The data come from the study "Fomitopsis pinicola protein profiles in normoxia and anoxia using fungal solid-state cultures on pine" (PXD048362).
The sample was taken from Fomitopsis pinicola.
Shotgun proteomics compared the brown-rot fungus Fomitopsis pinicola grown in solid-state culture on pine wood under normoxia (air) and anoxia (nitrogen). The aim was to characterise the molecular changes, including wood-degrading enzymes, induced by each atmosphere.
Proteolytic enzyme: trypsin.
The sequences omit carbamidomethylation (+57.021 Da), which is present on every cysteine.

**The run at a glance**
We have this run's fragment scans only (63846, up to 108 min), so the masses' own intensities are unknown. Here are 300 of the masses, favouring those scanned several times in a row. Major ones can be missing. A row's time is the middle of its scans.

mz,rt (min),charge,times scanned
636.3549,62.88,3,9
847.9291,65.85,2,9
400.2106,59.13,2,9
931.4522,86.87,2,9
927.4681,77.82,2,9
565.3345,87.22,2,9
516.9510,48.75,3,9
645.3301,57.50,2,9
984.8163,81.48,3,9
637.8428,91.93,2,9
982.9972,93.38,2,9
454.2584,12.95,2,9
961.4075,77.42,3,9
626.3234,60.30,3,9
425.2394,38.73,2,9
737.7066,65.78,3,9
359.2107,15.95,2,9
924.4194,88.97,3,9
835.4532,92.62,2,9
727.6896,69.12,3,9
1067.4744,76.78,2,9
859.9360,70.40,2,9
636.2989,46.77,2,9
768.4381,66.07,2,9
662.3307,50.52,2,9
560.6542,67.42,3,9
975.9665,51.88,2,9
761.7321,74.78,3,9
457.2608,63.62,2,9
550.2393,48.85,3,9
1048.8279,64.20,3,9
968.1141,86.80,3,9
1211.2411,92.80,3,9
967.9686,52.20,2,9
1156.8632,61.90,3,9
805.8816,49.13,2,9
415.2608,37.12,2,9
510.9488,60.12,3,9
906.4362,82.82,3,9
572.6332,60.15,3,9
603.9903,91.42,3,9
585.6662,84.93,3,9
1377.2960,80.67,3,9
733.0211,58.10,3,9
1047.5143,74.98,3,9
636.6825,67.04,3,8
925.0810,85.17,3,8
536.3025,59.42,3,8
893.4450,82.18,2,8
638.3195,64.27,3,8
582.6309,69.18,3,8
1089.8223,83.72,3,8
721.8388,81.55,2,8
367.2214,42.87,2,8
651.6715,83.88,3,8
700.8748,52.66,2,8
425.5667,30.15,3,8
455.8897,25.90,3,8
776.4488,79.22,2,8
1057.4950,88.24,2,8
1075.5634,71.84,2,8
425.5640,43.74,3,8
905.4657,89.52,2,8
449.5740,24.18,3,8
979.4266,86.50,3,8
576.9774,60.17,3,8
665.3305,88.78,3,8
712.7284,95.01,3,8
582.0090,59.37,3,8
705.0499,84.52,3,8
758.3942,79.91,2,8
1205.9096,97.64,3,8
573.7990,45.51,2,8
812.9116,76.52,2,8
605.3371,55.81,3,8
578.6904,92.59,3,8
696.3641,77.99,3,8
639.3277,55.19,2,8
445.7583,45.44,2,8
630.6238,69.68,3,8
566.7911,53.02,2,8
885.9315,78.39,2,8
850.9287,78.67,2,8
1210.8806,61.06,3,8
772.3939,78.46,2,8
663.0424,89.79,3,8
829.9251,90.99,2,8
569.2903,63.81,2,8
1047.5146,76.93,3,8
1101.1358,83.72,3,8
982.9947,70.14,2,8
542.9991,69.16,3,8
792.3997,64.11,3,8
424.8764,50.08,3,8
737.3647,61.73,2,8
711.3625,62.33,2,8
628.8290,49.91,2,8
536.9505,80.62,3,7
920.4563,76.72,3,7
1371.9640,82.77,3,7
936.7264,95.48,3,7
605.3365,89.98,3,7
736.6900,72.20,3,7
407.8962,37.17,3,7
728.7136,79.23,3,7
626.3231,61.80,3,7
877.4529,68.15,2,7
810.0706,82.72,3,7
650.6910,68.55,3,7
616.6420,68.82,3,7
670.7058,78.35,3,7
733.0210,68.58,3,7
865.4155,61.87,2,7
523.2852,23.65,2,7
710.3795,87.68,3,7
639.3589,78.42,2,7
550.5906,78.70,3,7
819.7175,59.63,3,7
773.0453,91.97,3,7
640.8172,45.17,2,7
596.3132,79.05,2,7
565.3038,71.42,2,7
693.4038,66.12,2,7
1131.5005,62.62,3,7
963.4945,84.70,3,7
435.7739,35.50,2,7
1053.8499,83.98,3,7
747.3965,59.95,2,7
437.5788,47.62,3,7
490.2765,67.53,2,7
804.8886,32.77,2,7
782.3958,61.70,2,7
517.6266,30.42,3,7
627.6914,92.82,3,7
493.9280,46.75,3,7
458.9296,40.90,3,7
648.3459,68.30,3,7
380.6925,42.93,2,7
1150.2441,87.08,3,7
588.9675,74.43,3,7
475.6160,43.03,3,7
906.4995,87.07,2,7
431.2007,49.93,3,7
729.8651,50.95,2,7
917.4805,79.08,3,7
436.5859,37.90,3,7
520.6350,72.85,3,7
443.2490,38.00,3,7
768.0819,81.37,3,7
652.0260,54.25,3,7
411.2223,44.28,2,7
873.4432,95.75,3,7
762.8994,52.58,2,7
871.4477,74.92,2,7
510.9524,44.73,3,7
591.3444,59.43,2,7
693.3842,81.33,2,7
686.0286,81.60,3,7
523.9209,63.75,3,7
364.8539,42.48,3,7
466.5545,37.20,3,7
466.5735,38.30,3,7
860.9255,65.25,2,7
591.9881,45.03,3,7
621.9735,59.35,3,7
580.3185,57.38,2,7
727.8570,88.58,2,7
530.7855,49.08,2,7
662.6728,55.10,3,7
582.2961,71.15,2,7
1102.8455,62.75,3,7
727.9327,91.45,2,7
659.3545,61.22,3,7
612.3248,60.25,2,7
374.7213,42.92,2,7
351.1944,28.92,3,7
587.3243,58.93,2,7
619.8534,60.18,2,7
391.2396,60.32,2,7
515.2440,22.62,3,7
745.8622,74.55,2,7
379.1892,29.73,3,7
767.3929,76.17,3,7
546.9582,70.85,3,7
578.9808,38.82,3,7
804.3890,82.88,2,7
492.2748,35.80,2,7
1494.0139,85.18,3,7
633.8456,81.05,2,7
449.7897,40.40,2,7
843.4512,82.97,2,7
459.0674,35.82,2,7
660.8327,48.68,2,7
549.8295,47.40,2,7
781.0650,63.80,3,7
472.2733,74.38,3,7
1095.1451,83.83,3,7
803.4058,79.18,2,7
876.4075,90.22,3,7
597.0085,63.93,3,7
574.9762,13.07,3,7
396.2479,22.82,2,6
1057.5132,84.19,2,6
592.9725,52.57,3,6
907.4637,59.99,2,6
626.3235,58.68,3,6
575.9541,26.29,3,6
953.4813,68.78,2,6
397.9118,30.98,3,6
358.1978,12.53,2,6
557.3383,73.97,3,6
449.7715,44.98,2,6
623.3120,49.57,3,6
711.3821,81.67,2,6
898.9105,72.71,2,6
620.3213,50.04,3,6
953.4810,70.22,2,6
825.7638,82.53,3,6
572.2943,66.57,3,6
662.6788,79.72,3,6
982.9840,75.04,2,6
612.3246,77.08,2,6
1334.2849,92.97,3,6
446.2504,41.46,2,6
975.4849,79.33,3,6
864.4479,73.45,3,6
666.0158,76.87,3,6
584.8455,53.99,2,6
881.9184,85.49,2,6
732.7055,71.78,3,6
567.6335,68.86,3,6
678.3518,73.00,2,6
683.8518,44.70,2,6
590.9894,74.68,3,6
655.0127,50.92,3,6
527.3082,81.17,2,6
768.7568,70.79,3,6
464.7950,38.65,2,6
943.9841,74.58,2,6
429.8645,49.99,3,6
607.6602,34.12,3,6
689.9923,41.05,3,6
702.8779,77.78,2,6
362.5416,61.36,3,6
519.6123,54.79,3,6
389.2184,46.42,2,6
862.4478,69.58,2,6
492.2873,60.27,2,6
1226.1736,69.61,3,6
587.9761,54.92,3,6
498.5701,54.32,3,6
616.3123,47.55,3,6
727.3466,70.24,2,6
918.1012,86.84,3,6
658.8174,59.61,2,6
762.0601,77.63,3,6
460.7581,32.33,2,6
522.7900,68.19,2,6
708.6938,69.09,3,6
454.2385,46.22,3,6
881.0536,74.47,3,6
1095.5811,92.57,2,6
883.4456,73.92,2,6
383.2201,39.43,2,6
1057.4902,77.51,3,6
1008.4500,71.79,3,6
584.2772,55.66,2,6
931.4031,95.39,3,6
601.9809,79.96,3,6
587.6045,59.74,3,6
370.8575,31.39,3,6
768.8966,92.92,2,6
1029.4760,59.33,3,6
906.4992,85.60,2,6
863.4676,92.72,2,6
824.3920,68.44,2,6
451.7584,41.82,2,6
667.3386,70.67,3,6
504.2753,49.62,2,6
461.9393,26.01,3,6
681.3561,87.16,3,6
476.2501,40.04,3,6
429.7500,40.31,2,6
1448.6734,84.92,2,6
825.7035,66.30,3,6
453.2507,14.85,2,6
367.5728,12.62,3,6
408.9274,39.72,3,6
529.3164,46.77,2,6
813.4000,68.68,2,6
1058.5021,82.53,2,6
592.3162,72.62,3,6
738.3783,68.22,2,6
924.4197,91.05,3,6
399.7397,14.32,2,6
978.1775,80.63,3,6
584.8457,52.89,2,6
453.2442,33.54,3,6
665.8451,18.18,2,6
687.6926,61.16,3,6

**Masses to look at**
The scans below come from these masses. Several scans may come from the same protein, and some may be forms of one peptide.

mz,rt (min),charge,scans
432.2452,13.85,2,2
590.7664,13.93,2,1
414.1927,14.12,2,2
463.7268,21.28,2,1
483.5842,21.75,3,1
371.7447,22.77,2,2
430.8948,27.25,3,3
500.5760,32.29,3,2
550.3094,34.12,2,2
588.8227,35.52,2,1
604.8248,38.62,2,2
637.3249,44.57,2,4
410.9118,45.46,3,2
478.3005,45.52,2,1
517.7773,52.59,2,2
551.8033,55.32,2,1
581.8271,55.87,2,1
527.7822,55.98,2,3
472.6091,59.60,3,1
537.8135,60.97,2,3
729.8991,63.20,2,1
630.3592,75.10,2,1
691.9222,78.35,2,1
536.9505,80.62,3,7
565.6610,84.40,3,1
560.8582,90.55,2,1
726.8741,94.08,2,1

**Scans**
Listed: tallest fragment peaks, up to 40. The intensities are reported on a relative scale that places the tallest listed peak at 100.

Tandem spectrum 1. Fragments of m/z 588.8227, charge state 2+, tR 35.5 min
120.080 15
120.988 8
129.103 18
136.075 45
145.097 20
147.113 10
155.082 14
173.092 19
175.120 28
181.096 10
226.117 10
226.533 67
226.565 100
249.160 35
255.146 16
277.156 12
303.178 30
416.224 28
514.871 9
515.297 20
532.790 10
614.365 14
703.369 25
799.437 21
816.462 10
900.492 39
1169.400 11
Putative peptide: YLTGQVVPGSR - confident
Source protein: DNA replication licensing factor MCM5 (FOMPIDRAFT_1147739, S8E1N8, Fomitopsis schrenkii)
Fragment ions: 175.12 (y1), 416.22 (y4), 515.30 (y5), 614.37 (y6), 799.44 (y8), 900.49 (y9), 277.16 (b2), 249.16 (a2), 136.08 (immonium Y)

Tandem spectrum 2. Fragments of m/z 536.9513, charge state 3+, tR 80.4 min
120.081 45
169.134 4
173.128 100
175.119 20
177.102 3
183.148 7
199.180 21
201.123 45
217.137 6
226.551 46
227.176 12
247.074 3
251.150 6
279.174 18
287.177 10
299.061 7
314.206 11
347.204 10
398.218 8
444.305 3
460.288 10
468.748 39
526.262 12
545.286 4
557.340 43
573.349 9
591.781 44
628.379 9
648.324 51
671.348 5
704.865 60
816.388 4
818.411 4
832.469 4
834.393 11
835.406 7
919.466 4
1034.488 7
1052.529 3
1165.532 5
Putative peptide: SLLLMDTFDEIRR - confident
Source protein: D-xylose 1-dehydrogenase (NADP(+), D-xylono-1,5-lactone-forming) (FOMPIDRAFT_160703, S8E6W1, Fomitopsis schrenkii)
Fragment ions: 175.12 (y1), 444.31 (y3), 573.35 (y4), 287.18 (y4++), 468.75 (y7++), 526.26 (y8++), 591.78 (y9++), 648.32 (y10++), 704.87 (y11++), 201.12 (b2), 314.21 (b3), 671.35 (y5-NH3), 818.41 (y6-NH3), 919.47 (y7-NH3), 1034.49 (y8-NH3), 173.13 (a2), 199.18 (LL-CO internal), 227.18 (LL internal), 247.07 (MD internal), 120.08 (immonium F)
Looks chimeric with: LHFFMTGFAPLTAR, 3+, precursor 536.95. Ions: 251.15 (b2), 347.20 (y3), 398.22 (b3), 460.29 (y4), 545.29 (b4), 557.34 (y5), 628.38 (y6), 832.47 (y8), 834.39 (b7)

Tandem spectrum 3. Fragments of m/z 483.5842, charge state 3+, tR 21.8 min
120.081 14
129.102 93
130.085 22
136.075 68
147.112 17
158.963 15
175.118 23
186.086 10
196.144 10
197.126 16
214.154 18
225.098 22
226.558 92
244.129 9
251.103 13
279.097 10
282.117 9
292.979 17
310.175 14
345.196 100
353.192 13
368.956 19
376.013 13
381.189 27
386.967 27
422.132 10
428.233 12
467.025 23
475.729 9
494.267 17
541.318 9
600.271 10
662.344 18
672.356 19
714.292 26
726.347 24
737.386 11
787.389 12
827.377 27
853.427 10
Putative peptide: HSGVIKLDDSSYK - confident
Source protein: Oligosaccharyl transferase subunit OST3/OST6 family (FOMPIDRAFT_1154953, S8EPV9, Fomitopsis schrenkii)
Fragment ions: 147.11 (y1), 310.18 (y2), 714.29 (y6), 827.38 (y7), 225.10 (b2), 282.12 (b3), 381.19 (b4), 494.27 (b5), 129.10 (y1-H2O), 130.09 (y1-NH3), 353.19 (a4), 244.13 (SGV internal), 136.08 (immonium Y)

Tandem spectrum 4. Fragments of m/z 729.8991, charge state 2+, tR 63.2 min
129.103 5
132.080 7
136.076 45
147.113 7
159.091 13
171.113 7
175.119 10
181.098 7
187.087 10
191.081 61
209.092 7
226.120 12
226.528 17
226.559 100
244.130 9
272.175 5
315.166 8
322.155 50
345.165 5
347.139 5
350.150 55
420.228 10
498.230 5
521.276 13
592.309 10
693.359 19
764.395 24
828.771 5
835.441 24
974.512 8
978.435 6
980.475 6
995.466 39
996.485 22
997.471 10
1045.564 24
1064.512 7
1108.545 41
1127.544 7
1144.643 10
Putative peptide: GSVAVAEQLTQSLR - fairly confident
Source protein: non-specific serine/threonine protein kinase (FOMPIDRAFT_1054474, S8F8L5, Fomitopsis schrenkii)
Fragment ions: 175.12 (y1), 1045.56 (y9), 1144.64 (y10), 244.13 (b3), 315.17 (b4), 226.12 (b3-H2O)
Looks chimeric with: YWLCAATATCIK, 2+, precursor 729.35. Ions: 147.11 (y1), 350.15 (b2), 420.23 (y3), 521.28 (y4), 592.31 (y5), 693.36 (y6), 764.40 (y7), 835.44 (y8), 995.47 (y9), 1108.55 (y10)

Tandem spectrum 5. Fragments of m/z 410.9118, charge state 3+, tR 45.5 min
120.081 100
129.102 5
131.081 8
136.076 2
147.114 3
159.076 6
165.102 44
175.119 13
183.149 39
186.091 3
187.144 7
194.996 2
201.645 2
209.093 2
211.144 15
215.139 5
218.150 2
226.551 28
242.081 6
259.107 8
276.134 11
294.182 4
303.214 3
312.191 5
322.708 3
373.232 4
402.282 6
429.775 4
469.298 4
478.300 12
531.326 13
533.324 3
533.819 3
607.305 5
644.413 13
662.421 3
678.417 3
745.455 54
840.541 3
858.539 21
Putative peptide: FQPLTLEVKR - confident
Source protein: D-xylose 1-dehydrogenase (NADP(+), D-xylono-1,5-lactone-forming) (FOMPIDRAFT_160703, S8E6W1, Fomitopsis schrenkii)
Fragment ions: 175.12 (y1), 303.21 (y2), 402.28 (y3), 201.65 (y3++), 531.33 (y4), 644.41 (y5), 322.71 (y5++), 745.46 (y6), 373.23 (y6++), 858.54 (y7), 429.78 (y7++), 478.30 (y8++), 276.13 (b2), 469.30 (y8-H2O++), 533.32 (y9-H2O++), 533.82 (y9-NH3++), 259.11 (b2-NH3), 183.15 (PL-CO internal), 187.14 (LT-CO internal), 211.14 (PL internal), 215.14 (LT internal), 294.18 (PLT-H2O internal), 312.19 (PLT internal), 120.08 (immonium F)

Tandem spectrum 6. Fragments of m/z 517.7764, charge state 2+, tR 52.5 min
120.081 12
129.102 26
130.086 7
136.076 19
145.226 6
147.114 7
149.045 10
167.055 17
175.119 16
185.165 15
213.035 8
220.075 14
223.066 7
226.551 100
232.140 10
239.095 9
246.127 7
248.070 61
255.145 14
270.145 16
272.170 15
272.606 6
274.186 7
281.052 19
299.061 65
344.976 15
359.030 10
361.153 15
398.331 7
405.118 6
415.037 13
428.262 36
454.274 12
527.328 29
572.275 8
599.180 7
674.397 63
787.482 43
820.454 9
Putative peptide: SCIFVGVPR - confident
Source protein: Uncharacterized protein (FOMPIDRAFT_1035210, S8EH28, Fomitopsis schrenkii)
Fragment ions: 175.12 (y1), 272.17 (y2), 428.26 (y4), 527.33 (y5), 674.40 (y6), 787.48 (y7), 248.07 (b2), 361.15 (b3), 255.15 (y2-NH3), 220.08 (a2), 120.08 (immonium F)

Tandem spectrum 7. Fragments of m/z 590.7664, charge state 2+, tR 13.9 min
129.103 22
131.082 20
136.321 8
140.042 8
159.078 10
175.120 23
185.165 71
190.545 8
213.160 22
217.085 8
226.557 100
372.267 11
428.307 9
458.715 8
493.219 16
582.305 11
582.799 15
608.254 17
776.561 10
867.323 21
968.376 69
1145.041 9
Putative peptide: LVTGSDDGTCR - confident
Source protein: Uncharacterized protein (FOMPIDRAFT_1050779, S8E7H3, Fomitopsis schrenkii)
Fragment ions: 175.12 (y1), 493.22 (y4), 608.25 (y5), 867.32 (y8), 968.38 (y9), 213.16 (b2), 185.17 (a2), 131.08 (TG-CO internal), 159.08 (TG internal)

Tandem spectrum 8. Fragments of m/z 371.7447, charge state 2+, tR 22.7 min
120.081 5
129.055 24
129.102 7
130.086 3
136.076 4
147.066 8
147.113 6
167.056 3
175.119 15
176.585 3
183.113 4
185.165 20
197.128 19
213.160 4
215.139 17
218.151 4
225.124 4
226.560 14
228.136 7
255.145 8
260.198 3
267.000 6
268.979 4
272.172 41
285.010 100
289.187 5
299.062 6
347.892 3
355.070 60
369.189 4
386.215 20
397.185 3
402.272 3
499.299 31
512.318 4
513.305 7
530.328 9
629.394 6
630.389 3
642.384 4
Putative peptide: LVQLAAK - fairly confident
Source protein: Oligosaccharyl transferase subunit OST3/OST6 family (FOMPIDRAFT_1154953, S8EPV9, Fomitopsis schrenkii)
Fragment ions: 147.11 (y1), 218.15 (y2), 289.19 (y3), 402.27 (y4), 530.33 (y5), 629.39 (y6), 213.16 (b2), 129.10 (y1-H2O), 130.09 (y1-NH3), 513.31 (y5-NH3), 185.17 (a2)

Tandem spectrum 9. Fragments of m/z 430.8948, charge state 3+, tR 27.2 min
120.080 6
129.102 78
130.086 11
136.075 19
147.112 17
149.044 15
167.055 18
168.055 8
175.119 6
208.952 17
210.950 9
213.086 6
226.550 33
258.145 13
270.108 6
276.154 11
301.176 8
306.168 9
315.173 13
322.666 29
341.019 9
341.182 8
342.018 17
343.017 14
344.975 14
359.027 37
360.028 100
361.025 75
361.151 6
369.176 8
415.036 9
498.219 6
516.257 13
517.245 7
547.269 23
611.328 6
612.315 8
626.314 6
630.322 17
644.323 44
Putative peptide: QGGYKLPDGVEK - fairly confident
Source protein: D-xylose 1-dehydrogenase (NADP(+), D-xylono-1,5-lactone-forming) (FOMPIDRAFT_160703, S8E6W1, Fomitopsis schrenkii)
Fragment ions: 147.11 (y1), 276.15 (y2), 547.27 (y5), 644.32 (y6), 322.67 (y6++), 129.10 (y1-H2O), 130.09 (y1-NH3), 258.15 (y2-H2O), 626.31 (y6-H2O), 516.26 (b5-H2O), 630.32 (b6-NH3), 315.17 (b6-H2O++), 270.11 (PDG internal), 369.18 (PDGV internal), 498.22 (PDGVE internal), 136.08 (immonium Y)

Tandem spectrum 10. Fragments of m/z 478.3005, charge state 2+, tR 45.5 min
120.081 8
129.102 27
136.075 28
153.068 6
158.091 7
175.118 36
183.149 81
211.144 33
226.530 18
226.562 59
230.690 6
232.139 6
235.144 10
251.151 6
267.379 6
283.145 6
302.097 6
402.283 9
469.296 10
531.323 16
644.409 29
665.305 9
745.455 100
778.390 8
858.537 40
Relative to scan 5, this peptide measures about 275.13 Da lighter. The peaks in common include that scan's y1, y3, y4, y5, y6 and y7.
Putative peptide: PLTLEVKR - confident
Source protein: D-xylose 1-dehydrogenase (NADP(+), D-xylono-1,5-lactone-forming) (FOMPIDRAFT_160703, S8E6W1, Fomitopsis schrenkii)
Fragment ions: 175.12 (y1), 402.28 (y3), 531.32 (y4), 644.41 (y5), 745.46 (y6), 858.54 (y7), 211.14 (b2), 158.09 (y1-NH3), 183.15 (a2), 469.30 (p-H2O++)

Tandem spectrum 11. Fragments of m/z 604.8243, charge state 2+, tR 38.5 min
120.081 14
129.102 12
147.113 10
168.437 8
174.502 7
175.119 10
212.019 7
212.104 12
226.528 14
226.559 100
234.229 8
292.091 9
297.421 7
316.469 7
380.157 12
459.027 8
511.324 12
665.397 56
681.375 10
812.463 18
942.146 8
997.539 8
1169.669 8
Putative peptide: NPNAFPGPPVAK - fairly confident
Source protein: Uncharacterized protein (FOMPIDRAFT_1035210, S8EH28, Fomitopsis schrenkii)
Fragment ions: 147.11 (y1), 511.32 (y5), 665.40 (y7), 812.46 (y8), 997.54 (y10), 212.10 (b2), 129.10 (y1-H2O), 380.16 (b4-NH3), 120.08 (immonium F)

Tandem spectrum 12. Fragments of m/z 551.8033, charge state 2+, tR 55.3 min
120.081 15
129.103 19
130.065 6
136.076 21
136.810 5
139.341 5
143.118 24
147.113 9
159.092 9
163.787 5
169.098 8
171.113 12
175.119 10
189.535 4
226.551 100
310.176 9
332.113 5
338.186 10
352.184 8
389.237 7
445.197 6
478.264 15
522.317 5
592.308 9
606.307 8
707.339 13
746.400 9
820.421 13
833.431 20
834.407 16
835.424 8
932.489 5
Putative peptide: GLVSDELLEK - confident
Source protein: SEC7 domain-containing protein (FOMPIDRAFT_153144, S8EJQ0, Fomitopsis schrenkii)
Fragment ions: 147.11 (y1), 389.24 (y3), 746.40 (y6), 833.43 (y7), 932.49 (y8), 171.11 (b2), 129.10 (y1-H2O), 143.12 (a2)
Looks chimeric with: GKWYAPMIDNPAYK, 3+, precursor 551.94. Ions: 310.18 (y2), 478.26 (y4), 592.31 (y5), 606.31 (b5), 707.34 (y6), 820.42 (y7)

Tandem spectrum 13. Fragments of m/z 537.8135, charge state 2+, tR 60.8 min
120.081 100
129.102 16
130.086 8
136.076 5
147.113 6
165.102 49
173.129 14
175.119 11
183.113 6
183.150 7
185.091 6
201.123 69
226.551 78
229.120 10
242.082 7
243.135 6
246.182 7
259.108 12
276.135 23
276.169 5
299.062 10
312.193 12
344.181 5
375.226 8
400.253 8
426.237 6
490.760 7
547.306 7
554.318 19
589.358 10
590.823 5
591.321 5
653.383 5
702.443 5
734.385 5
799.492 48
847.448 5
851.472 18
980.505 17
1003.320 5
Relative to scan 5, this peptide measures about 156.10 Da lighter. The peaks in common include scan 5's b2. Moved by the same mass: that scan's y2 to 147.11 (y1 here), y3 to 246.18 (y2 here), y4 to 375.23 (y3 here), y6 to 589.36 (y5 here), y7 to 702.44 (y6 here).
Putative peptide: FQPLTLEVK - confident
Source protein: D-xylose 1-dehydrogenase (NADP(+), D-xylono-1,5-lactone-forming) (FOMPIDRAFT_160703, S8E6W1, Fomitopsis schrenkii)
Fragment ions: 147.11 (y1), 246.18 (y2), 375.23 (y3), 589.36 (y5), 702.44 (y6), 799.49 (y7), 400.25 (y7++), 276.14 (b2), 129.10 (y1-H2O), 130.09 (y1-NH3), 259.11 (b2-NH3), 312.19 (PLT internal), 344.18 (TLE internal), 554.32 (PLTLE internal), 120.08 (immonium F)

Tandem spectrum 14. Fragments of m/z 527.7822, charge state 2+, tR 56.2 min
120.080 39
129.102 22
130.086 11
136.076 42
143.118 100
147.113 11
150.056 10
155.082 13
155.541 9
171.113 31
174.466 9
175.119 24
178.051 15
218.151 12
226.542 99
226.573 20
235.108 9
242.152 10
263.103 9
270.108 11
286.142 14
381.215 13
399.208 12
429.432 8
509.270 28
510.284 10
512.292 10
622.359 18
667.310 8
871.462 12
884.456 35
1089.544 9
Putative peptide: AVDFIGAYAK - confident
Source protein: D-xylose 1-dehydrogenase (NADP(+), D-xylono-1,5-lactone-forming) (FOMPIDRAFT_160703, S8E6W1, Fomitopsis schrenkii)
Fragment ions: 147.11 (y1), 218.15 (y2), 381.22 (y3), 509.27 (y5), 622.36 (y6), 884.46 (y8), 171.11 (b2), 286.14 (b3), 129.10 (y1-H2O), 130.09 (y1-NH3), 143.12 (a2), 235.11 (AY internal), 242.15 (IGA internal), 263.10 (DF internal), 120.08 (immonium F), 136.08 (immonium Y)

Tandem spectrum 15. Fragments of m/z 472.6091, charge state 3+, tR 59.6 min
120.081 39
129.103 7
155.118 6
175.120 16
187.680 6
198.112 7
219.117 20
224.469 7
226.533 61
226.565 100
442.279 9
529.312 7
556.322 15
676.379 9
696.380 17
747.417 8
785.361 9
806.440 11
Putative peptide: RGGTLALAFSPIGR - fairly confident
Source protein: Uncharacterized protein (FOMPIDRAFT_1050779, S8E7H3, Fomitopsis schrenkii)
Fragment ions: 175.12 (y1), 442.28 (y4), 529.31 (y5), 676.38 (y6), 747.42 (y7), 556.32 (b6), 120.08 (immonium F)

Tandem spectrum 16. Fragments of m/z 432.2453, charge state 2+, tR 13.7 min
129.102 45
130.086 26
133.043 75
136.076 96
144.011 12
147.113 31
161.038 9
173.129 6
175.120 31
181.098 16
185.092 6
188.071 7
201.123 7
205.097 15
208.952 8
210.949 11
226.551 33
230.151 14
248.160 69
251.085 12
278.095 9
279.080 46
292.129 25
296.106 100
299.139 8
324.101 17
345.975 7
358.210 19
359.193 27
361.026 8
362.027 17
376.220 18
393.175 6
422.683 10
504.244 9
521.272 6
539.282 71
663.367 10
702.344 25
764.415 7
Putative peptide: VTGTSLGTK - confident
Source protein: SEC7 domain-containing protein (FOMPIDRAFT_153144, S8EJQ0, Fomitopsis schrenkii)
Fragment ions: 147.11 (y1), 248.16 (y2), 663.37 (y7), 764.42 (y8), 201.12 (b2), 359.19 (b4), 129.10 (y1-H2O), 130.09 (y1-NH3), 173.13 (a2), 230.15 (a3)

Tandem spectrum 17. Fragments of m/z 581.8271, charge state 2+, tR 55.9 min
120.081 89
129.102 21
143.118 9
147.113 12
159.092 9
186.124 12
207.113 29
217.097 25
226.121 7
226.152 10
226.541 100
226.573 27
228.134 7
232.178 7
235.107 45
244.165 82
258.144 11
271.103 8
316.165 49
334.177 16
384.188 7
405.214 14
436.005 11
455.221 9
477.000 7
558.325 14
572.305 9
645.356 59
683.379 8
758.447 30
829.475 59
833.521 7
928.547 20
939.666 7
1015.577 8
Putative peptide: FSVAISGGSLPK - confident
Source protein: 6-phosphogluconolactonase (DAEQUDRAFT_760821, A0A165UEX6, Daedalea quercina)
Fragment ions: 147.11 (y1), 244.17 (y2), 558.33 (y6), 645.36 (y7), 758.45 (y8), 829.48 (y9), 928.55 (y10), 1015.58 (y11), 235.11 (b2), 334.18 (b3), 405.21 (b4), 129.10 (y1-H2O), 217.10 (b2-H2O), 316.17 (b3-H2O), 207.11 (a2), 258.14 (SVA internal), 120.08 (immonium F)

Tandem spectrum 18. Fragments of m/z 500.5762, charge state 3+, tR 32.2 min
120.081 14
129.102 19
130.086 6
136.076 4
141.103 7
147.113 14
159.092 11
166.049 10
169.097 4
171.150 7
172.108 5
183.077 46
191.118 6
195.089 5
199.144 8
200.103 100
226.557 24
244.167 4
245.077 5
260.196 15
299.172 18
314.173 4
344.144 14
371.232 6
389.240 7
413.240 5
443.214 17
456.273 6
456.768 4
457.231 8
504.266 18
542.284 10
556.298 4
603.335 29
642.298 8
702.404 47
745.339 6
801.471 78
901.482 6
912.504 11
Putative peptide: DGKLESDLWGHDK - tentative; alternatively DGKIESDLWGHDK - tentative
Source protein: D-xylose 1-dehydrogenase (NADP(+), D-xylono-1,5-lactone-forming) (FOMPIDRAFT_160703, S8E6W1, Fomitopsis schrenkii)
Fragment ions, assuming the first: 147.11 (y1), 200.10 (y3++), 642.30 (y5), 745.34 (b7), 129.10 (y1-H2O), 130.09 (y1-NH3), 371.23 (KLE internal), 159.09 (immonium W)
Looks chimeric with: AQVVVDEIK, 2+, precursor 500.79. Ions: 260.20 (y2), 299.17 (b3), 389.24 (y3), 504.27 (y4), 603.34 (y5), 702.40 (y6), 801.47 (y7)

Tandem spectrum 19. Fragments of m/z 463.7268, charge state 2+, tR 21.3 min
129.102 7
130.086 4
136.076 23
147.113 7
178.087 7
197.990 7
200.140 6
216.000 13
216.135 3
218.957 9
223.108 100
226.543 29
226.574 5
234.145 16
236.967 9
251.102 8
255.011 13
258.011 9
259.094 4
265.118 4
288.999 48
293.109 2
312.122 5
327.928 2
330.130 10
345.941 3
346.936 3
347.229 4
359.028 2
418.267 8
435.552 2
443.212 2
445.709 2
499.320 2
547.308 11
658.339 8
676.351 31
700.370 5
Putative peptide: SYEEALSK - confident
Source protein: Uncharacterized protein (FOMPIDRAFT_1035210, S8EH28, Fomitopsis schrenkii)
Fragment ions: 147.11 (y1), 234.15 (y2), 347.23 (y3), 418.27 (y4), 547.31 (y5), 676.35 (y6), 251.10 (b2), 129.10 (y1-H2O), 130.09 (y1-NH3), 216.14 (y2-H2O), 658.34 (y6-H2O), 223.11 (a2), 259.09 (EE internal), 330.13 (EEA internal), 443.21 (EEAL internal), 136.08 (immonium Y)

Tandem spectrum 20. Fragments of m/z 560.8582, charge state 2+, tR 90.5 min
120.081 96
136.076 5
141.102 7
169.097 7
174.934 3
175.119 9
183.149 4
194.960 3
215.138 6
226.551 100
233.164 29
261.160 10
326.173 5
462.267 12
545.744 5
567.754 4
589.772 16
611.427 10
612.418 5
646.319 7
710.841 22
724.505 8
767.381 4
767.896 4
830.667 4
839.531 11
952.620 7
Putative peptide: APLDLPLLLR - fairly confident
Source protein: Lecithin:cholesterol acyltransferase (FOMPIDRAFT_60813, S8E1V0, Fomitopsis schrenkii)
Fragment ions: 175.12 (y1), 611.43 (y5), 724.51 (y6), 839.53 (y7), 952.62 (y8), 169.10 (b2), 141.10 (a2)

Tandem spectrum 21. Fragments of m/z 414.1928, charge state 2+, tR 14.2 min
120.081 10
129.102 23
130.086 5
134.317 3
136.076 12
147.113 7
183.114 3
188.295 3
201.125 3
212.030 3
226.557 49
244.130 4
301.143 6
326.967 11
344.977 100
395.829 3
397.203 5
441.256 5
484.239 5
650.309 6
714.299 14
Putative peptide: LDDSSYK - confident
Source protein: Oligosaccharyl transferase subunit OST3/OST6 family (FOMPIDRAFT_1154953, S8EPV9, Fomitopsis schrenkii)
Fragment ions: 147.11 (y1), 397.20 (y3), 484.24 (y4), 714.30 (y6), 129.10 (y1-H2O), 130.09 (y1-NH3), 201.13 (a2), 136.08 (immonium Y)

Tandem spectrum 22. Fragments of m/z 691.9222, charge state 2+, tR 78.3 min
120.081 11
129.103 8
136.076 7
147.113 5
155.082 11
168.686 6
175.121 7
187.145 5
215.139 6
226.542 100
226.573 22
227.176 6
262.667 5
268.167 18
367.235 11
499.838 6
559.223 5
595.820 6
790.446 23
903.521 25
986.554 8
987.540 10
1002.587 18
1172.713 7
Putative peptide: IPGIVISASVLSAR - fairly confident
Source protein: DNA replication licensing factor MCM5 (FOMPIDRAFT_1147739, S8E1N8, Fomitopsis schrenkii)
Fragment ions: 175.12 (y1), 790.45 (y8), 903.52 (y9), 1002.59 (y10), 1172.71 (y12), 268.17 (b3), 367.24 (PGIV internal)

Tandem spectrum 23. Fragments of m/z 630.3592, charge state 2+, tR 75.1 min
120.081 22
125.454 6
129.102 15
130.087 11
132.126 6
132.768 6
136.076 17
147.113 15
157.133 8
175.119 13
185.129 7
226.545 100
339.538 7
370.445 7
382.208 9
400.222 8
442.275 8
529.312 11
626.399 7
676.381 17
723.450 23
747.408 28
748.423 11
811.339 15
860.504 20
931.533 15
Compared with scan 15, the neutral mass is about 156.10 Da lighter. Shared peaks include that scan's y1, y4, y5, y6 and y7. Moved by the same mass: that scan's b6 to 400.22 (b5 here).
Putative peptide: GGTLALAFSPIGR - confident
Source protein: Uncharacterized protein (FOMPIDRAFT_1050779, S8E7H3, Fomitopsis schrenkii)
Fragment ions: 175.12 (y1), 442.28 (y4), 529.31 (y5), 676.38 (y6), 747.41 (y7), 860.50 (y8), 931.53 (y9), 400.22 (b5), 382.21 (b5-H2O), 120.08 (immonium F)

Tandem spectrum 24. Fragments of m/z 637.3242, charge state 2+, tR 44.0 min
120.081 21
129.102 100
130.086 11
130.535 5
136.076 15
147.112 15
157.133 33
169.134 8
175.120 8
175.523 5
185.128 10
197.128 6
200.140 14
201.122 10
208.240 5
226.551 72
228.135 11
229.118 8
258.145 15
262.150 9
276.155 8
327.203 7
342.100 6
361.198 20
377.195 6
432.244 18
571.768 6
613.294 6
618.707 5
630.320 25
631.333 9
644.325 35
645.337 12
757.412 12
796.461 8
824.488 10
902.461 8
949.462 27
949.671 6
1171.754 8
Relative to scan 9, the neutral mass is about 17.03 Da lighter. Shared peaks include that scan's y1, y2 and y6.
Putative peptide: (pyro)-QGGYKLPDGVEK - fairly confident
Source protein: D-xylose 1-dehydrogenase (NADP(+), D-xylono-1,5-lactone-forming) (FOMPIDRAFT_160703, S8E6W1, Fomitopsis schrenkii)
Fragment ions: 147.11 (y1), 276.16 (y2), 432.24 (y4), 644.33 (y6), 757.41 (y7), 630.32 (b6), 129.10 (y1-H2O), 130.09 (y1-NH3), 258.15 (y2-H2O), 613.29 (b6-NH3), 136.08 (immonium Y)

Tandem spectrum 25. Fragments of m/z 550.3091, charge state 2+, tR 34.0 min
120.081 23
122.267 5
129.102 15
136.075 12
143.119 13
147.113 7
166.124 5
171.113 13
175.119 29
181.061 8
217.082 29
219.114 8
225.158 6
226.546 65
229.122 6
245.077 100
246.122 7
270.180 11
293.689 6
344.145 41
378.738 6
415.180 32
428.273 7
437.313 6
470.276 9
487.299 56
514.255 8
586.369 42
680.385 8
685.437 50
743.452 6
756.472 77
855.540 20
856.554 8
Putative peptide: EGVEVQLLGR - doubtful
Source protein: DUF6533 domain-containing protein (FOMPIDRAFT_1021294, S8EMR9, Fomitopsis schrenkii), if the peptide is right
Fragment ions: 175.12 (y1), 586.37 (y5), 293.69 (y5++), 685.44 (y6), 415.18 (b4), 514.26 (b5)

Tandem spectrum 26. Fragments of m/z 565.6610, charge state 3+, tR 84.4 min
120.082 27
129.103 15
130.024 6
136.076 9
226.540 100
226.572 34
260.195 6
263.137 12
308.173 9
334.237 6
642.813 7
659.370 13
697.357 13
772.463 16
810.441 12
Putative peptide: DLKPENILLDAGGVLK - fairly confident
Source protein: non-specific serine/threonine protein kinase (FOMPIDRAFT_1054474, S8F8L5, Fomitopsis schrenkii)
Fragment ions: 260.20 (y2), 659.37 (y7), 772.46 (y8), 697.36 (b6), 810.44 (b7), 129.10 (y1-H2O)

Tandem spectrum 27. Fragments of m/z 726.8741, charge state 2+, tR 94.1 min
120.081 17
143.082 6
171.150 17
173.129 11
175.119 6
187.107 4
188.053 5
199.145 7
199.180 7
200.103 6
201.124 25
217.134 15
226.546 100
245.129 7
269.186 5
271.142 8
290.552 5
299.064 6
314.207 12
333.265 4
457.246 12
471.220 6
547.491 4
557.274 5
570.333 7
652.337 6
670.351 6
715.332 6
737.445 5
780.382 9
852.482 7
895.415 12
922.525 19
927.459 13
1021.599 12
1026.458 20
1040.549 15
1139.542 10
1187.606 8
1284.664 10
Relative to scan 2, this peptide measures about 156.10 Da lighter. Shared peaks include scan 2's b2, b3 and y1.
Putative peptide: SLLLMDTFDEIR - confident
Source protein: D-xylose 1-dehydrogenase (NADP(+), D-xylono-1,5-lactone-forming) (FOMPIDRAFT_160703, S8E6W1, Fomitopsis schrenkii)
Fragment ions: 175.12 (y1), 780.38 (y6), 895.42 (y7), 1026.46 (y8), 1139.54 (y9), 201.12 (b2), 314.21 (b3), 173.13 (a2), 120.08 (immonium F)
Looks chimeric with: AAGAAQSLVQPFLDNQIYFK, 3+, precursor 727.72. Ions: 143.08 (b2), 200.10 (b3), 271.14 (b4), 457.25 (y3), 670.35 (b8), 927.46 (y7), 1187.61 (y9), 1284.66 (y10)

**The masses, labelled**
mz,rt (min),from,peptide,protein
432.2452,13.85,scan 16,VTGTSLGTK,SEC7 domain-containing protein (S8EJQ0)
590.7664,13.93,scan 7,LVTGSDDGTCR,Uncharacterized protein (S8E7H3)
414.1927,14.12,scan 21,LDDSSYK,Oligosaccharyl transferase subunit OST3/OST6 family (S8EPV9)
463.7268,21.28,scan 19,SYEEALSK,Uncharacterized protein (S8EH28)
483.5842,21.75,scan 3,HSGVIKLDDSSYK,Oligosaccharyl transferase subunit OST3/OST6 family (S8EPV9)
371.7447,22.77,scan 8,LVQLAAK,Oligosaccharyl transferase subunit OST3/OST6 family (S8EPV9)
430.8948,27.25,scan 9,QGGYKLPDGVEK,"D-xylose 1-dehydrogenase (NADP(+), D-xylono-1,5-lactone-forming) (S8E6W1)"
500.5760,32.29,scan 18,DGKLESDLWGHDK (I or L uncertain),"D-xylose 1-dehydrogenase (NADP(+), D-xylono-1,5-lactone-forming) (S8E6W1)"
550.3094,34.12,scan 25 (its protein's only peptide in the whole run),EGVEVQLLGR (only a guess),"DUF6533 domain-containing protein (S8EMR9), if the peptide is right (rests on one peptide)"
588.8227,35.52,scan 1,YLTGQVVPGSR,DNA replication licensing factor MCM5 (S8E1N8)
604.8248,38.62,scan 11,NPNAFPGPPVAK,Uncharacterized protein (S8EH28)
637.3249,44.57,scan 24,(pyro)-QGGYKLPDGVEK,"D-xylose 1-dehydrogenase (NADP(+), D-xylono-1,5-lactone-forming) (S8E6W1)"
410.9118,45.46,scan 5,FQPLTLEVKR,"D-xylose 1-dehydrogenase (NADP(+), D-xylono-1,5-lactone-forming) (S8E6W1)"
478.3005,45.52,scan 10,PLTLEVKR,"D-xylose 1-dehydrogenase (NADP(+), D-xylono-1,5-lactone-forming) (S8E6W1)"
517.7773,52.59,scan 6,SCIFVGVPR,Uncharacterized protein (S8EH28)
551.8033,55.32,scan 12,GLVSDELLEK,SEC7 domain-containing protein (S8EJQ0)
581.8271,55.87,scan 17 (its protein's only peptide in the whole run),FSVAISGGSLPK,6-phosphogluconolactonase (A0A165UEX6) (rests on one peptide)
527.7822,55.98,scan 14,AVDFIGAYAK,"D-xylose 1-dehydrogenase (NADP(+), D-xylono-1,5-lactone-forming) (S8E6W1)"
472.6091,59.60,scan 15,RGGTLALAFSPIGR,Uncharacterized protein (S8E7H3)
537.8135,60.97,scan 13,FQPLTLEVK,"D-xylose 1-dehydrogenase (NADP(+), D-xylono-1,5-lactone-forming) (S8E6W1)"
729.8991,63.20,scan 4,GSVAVAEQLTQSLR,non-specific serine/threonine protein kinase (S8F8L5)
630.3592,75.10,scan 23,GGTLALAFSPIGR,Uncharacterized protein (S8E7H3)
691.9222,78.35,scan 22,IPGIVISASVLSAR,DNA replication licensing factor MCM5 (S8E1N8)
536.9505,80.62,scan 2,SLLLMDTFDEIRR,"D-xylose 1-dehydrogenase (NADP(+), D-xylono-1,5-lactone-forming) (S8E6W1)"
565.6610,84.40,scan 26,DLKPENILLDAGGVLK,non-specific serine/threonine protein kinase (S8F8L5)
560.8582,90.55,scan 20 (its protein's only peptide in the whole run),APLDLPLLLR,Lecithin:cholesterol acyltransferase (S8E1V0) (rests on one peptide)
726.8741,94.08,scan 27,SLLLMDTFDEIR,"D-xylose 1-dehydrogenase (NADP(+), D-xylono-1,5-lactone-forming) (S8E6W1)"

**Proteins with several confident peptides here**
- Scans 1 and 22: 2 peptides of DNA replication licensing factor MCM5 (FOMPIDRAFT_1147739, S8E1N8, Fomitopsis schrenkii). These scans cover residues 153-166 and 261-271 of its 748 residues.
- Scans 2, 5, 9, 10, 13, 14, 18, 24 and 27: 8 peptides of D-xylose 1-dehydrogenase (NADP(+), D-xylono-1,5-lactone-forming) (FOMPIDRAFT_160703, S8E6W1, Fomitopsis schrenkii). These scans cover residues 56-65, 145-154 and 332-369 of its 371 residues.
- Scans 3, 8 and 21: 3 peptides of Oligosaccharyl transferase subunit OST3/OST6 family (FOMPIDRAFT_1154953, S8EPV9, Fomitopsis schrenkii). These scans cover residues 26-45 of its 315 residues.
- Scans 4 and 26: 2 peptides of non-specific serine/threonine protein kinase (FOMPIDRAFT_1054474, S8F8L5, Fomitopsis schrenkii). These scans cover residues 143-158 and 291-304 of its 476 residues.
- Scans 6, 11 and 19: 3 peptides of Uncharacterized protein (FOMPIDRAFT_1035210, S8EH28, Fomitopsis schrenkii). These scans cover residues 17-28, 86-93 and 104-112 of its 281 residues.
- Scans 7, 15 and 23: 3 peptides of Uncharacterized protein (FOMPIDRAFT_1050779, S8E7H3, Fomitopsis schrenkii). These scans cover residues 503-516 and 686-696 of its 834 residues.
- Scans 12 and 16: 2 peptides of SEC7 domain-containing protein (FOMPIDRAFT_153144, S8EJQ0, Fomitopsis schrenkii). These scans cover residues 1311-1320 and 1405-1413 of its 1666 residues.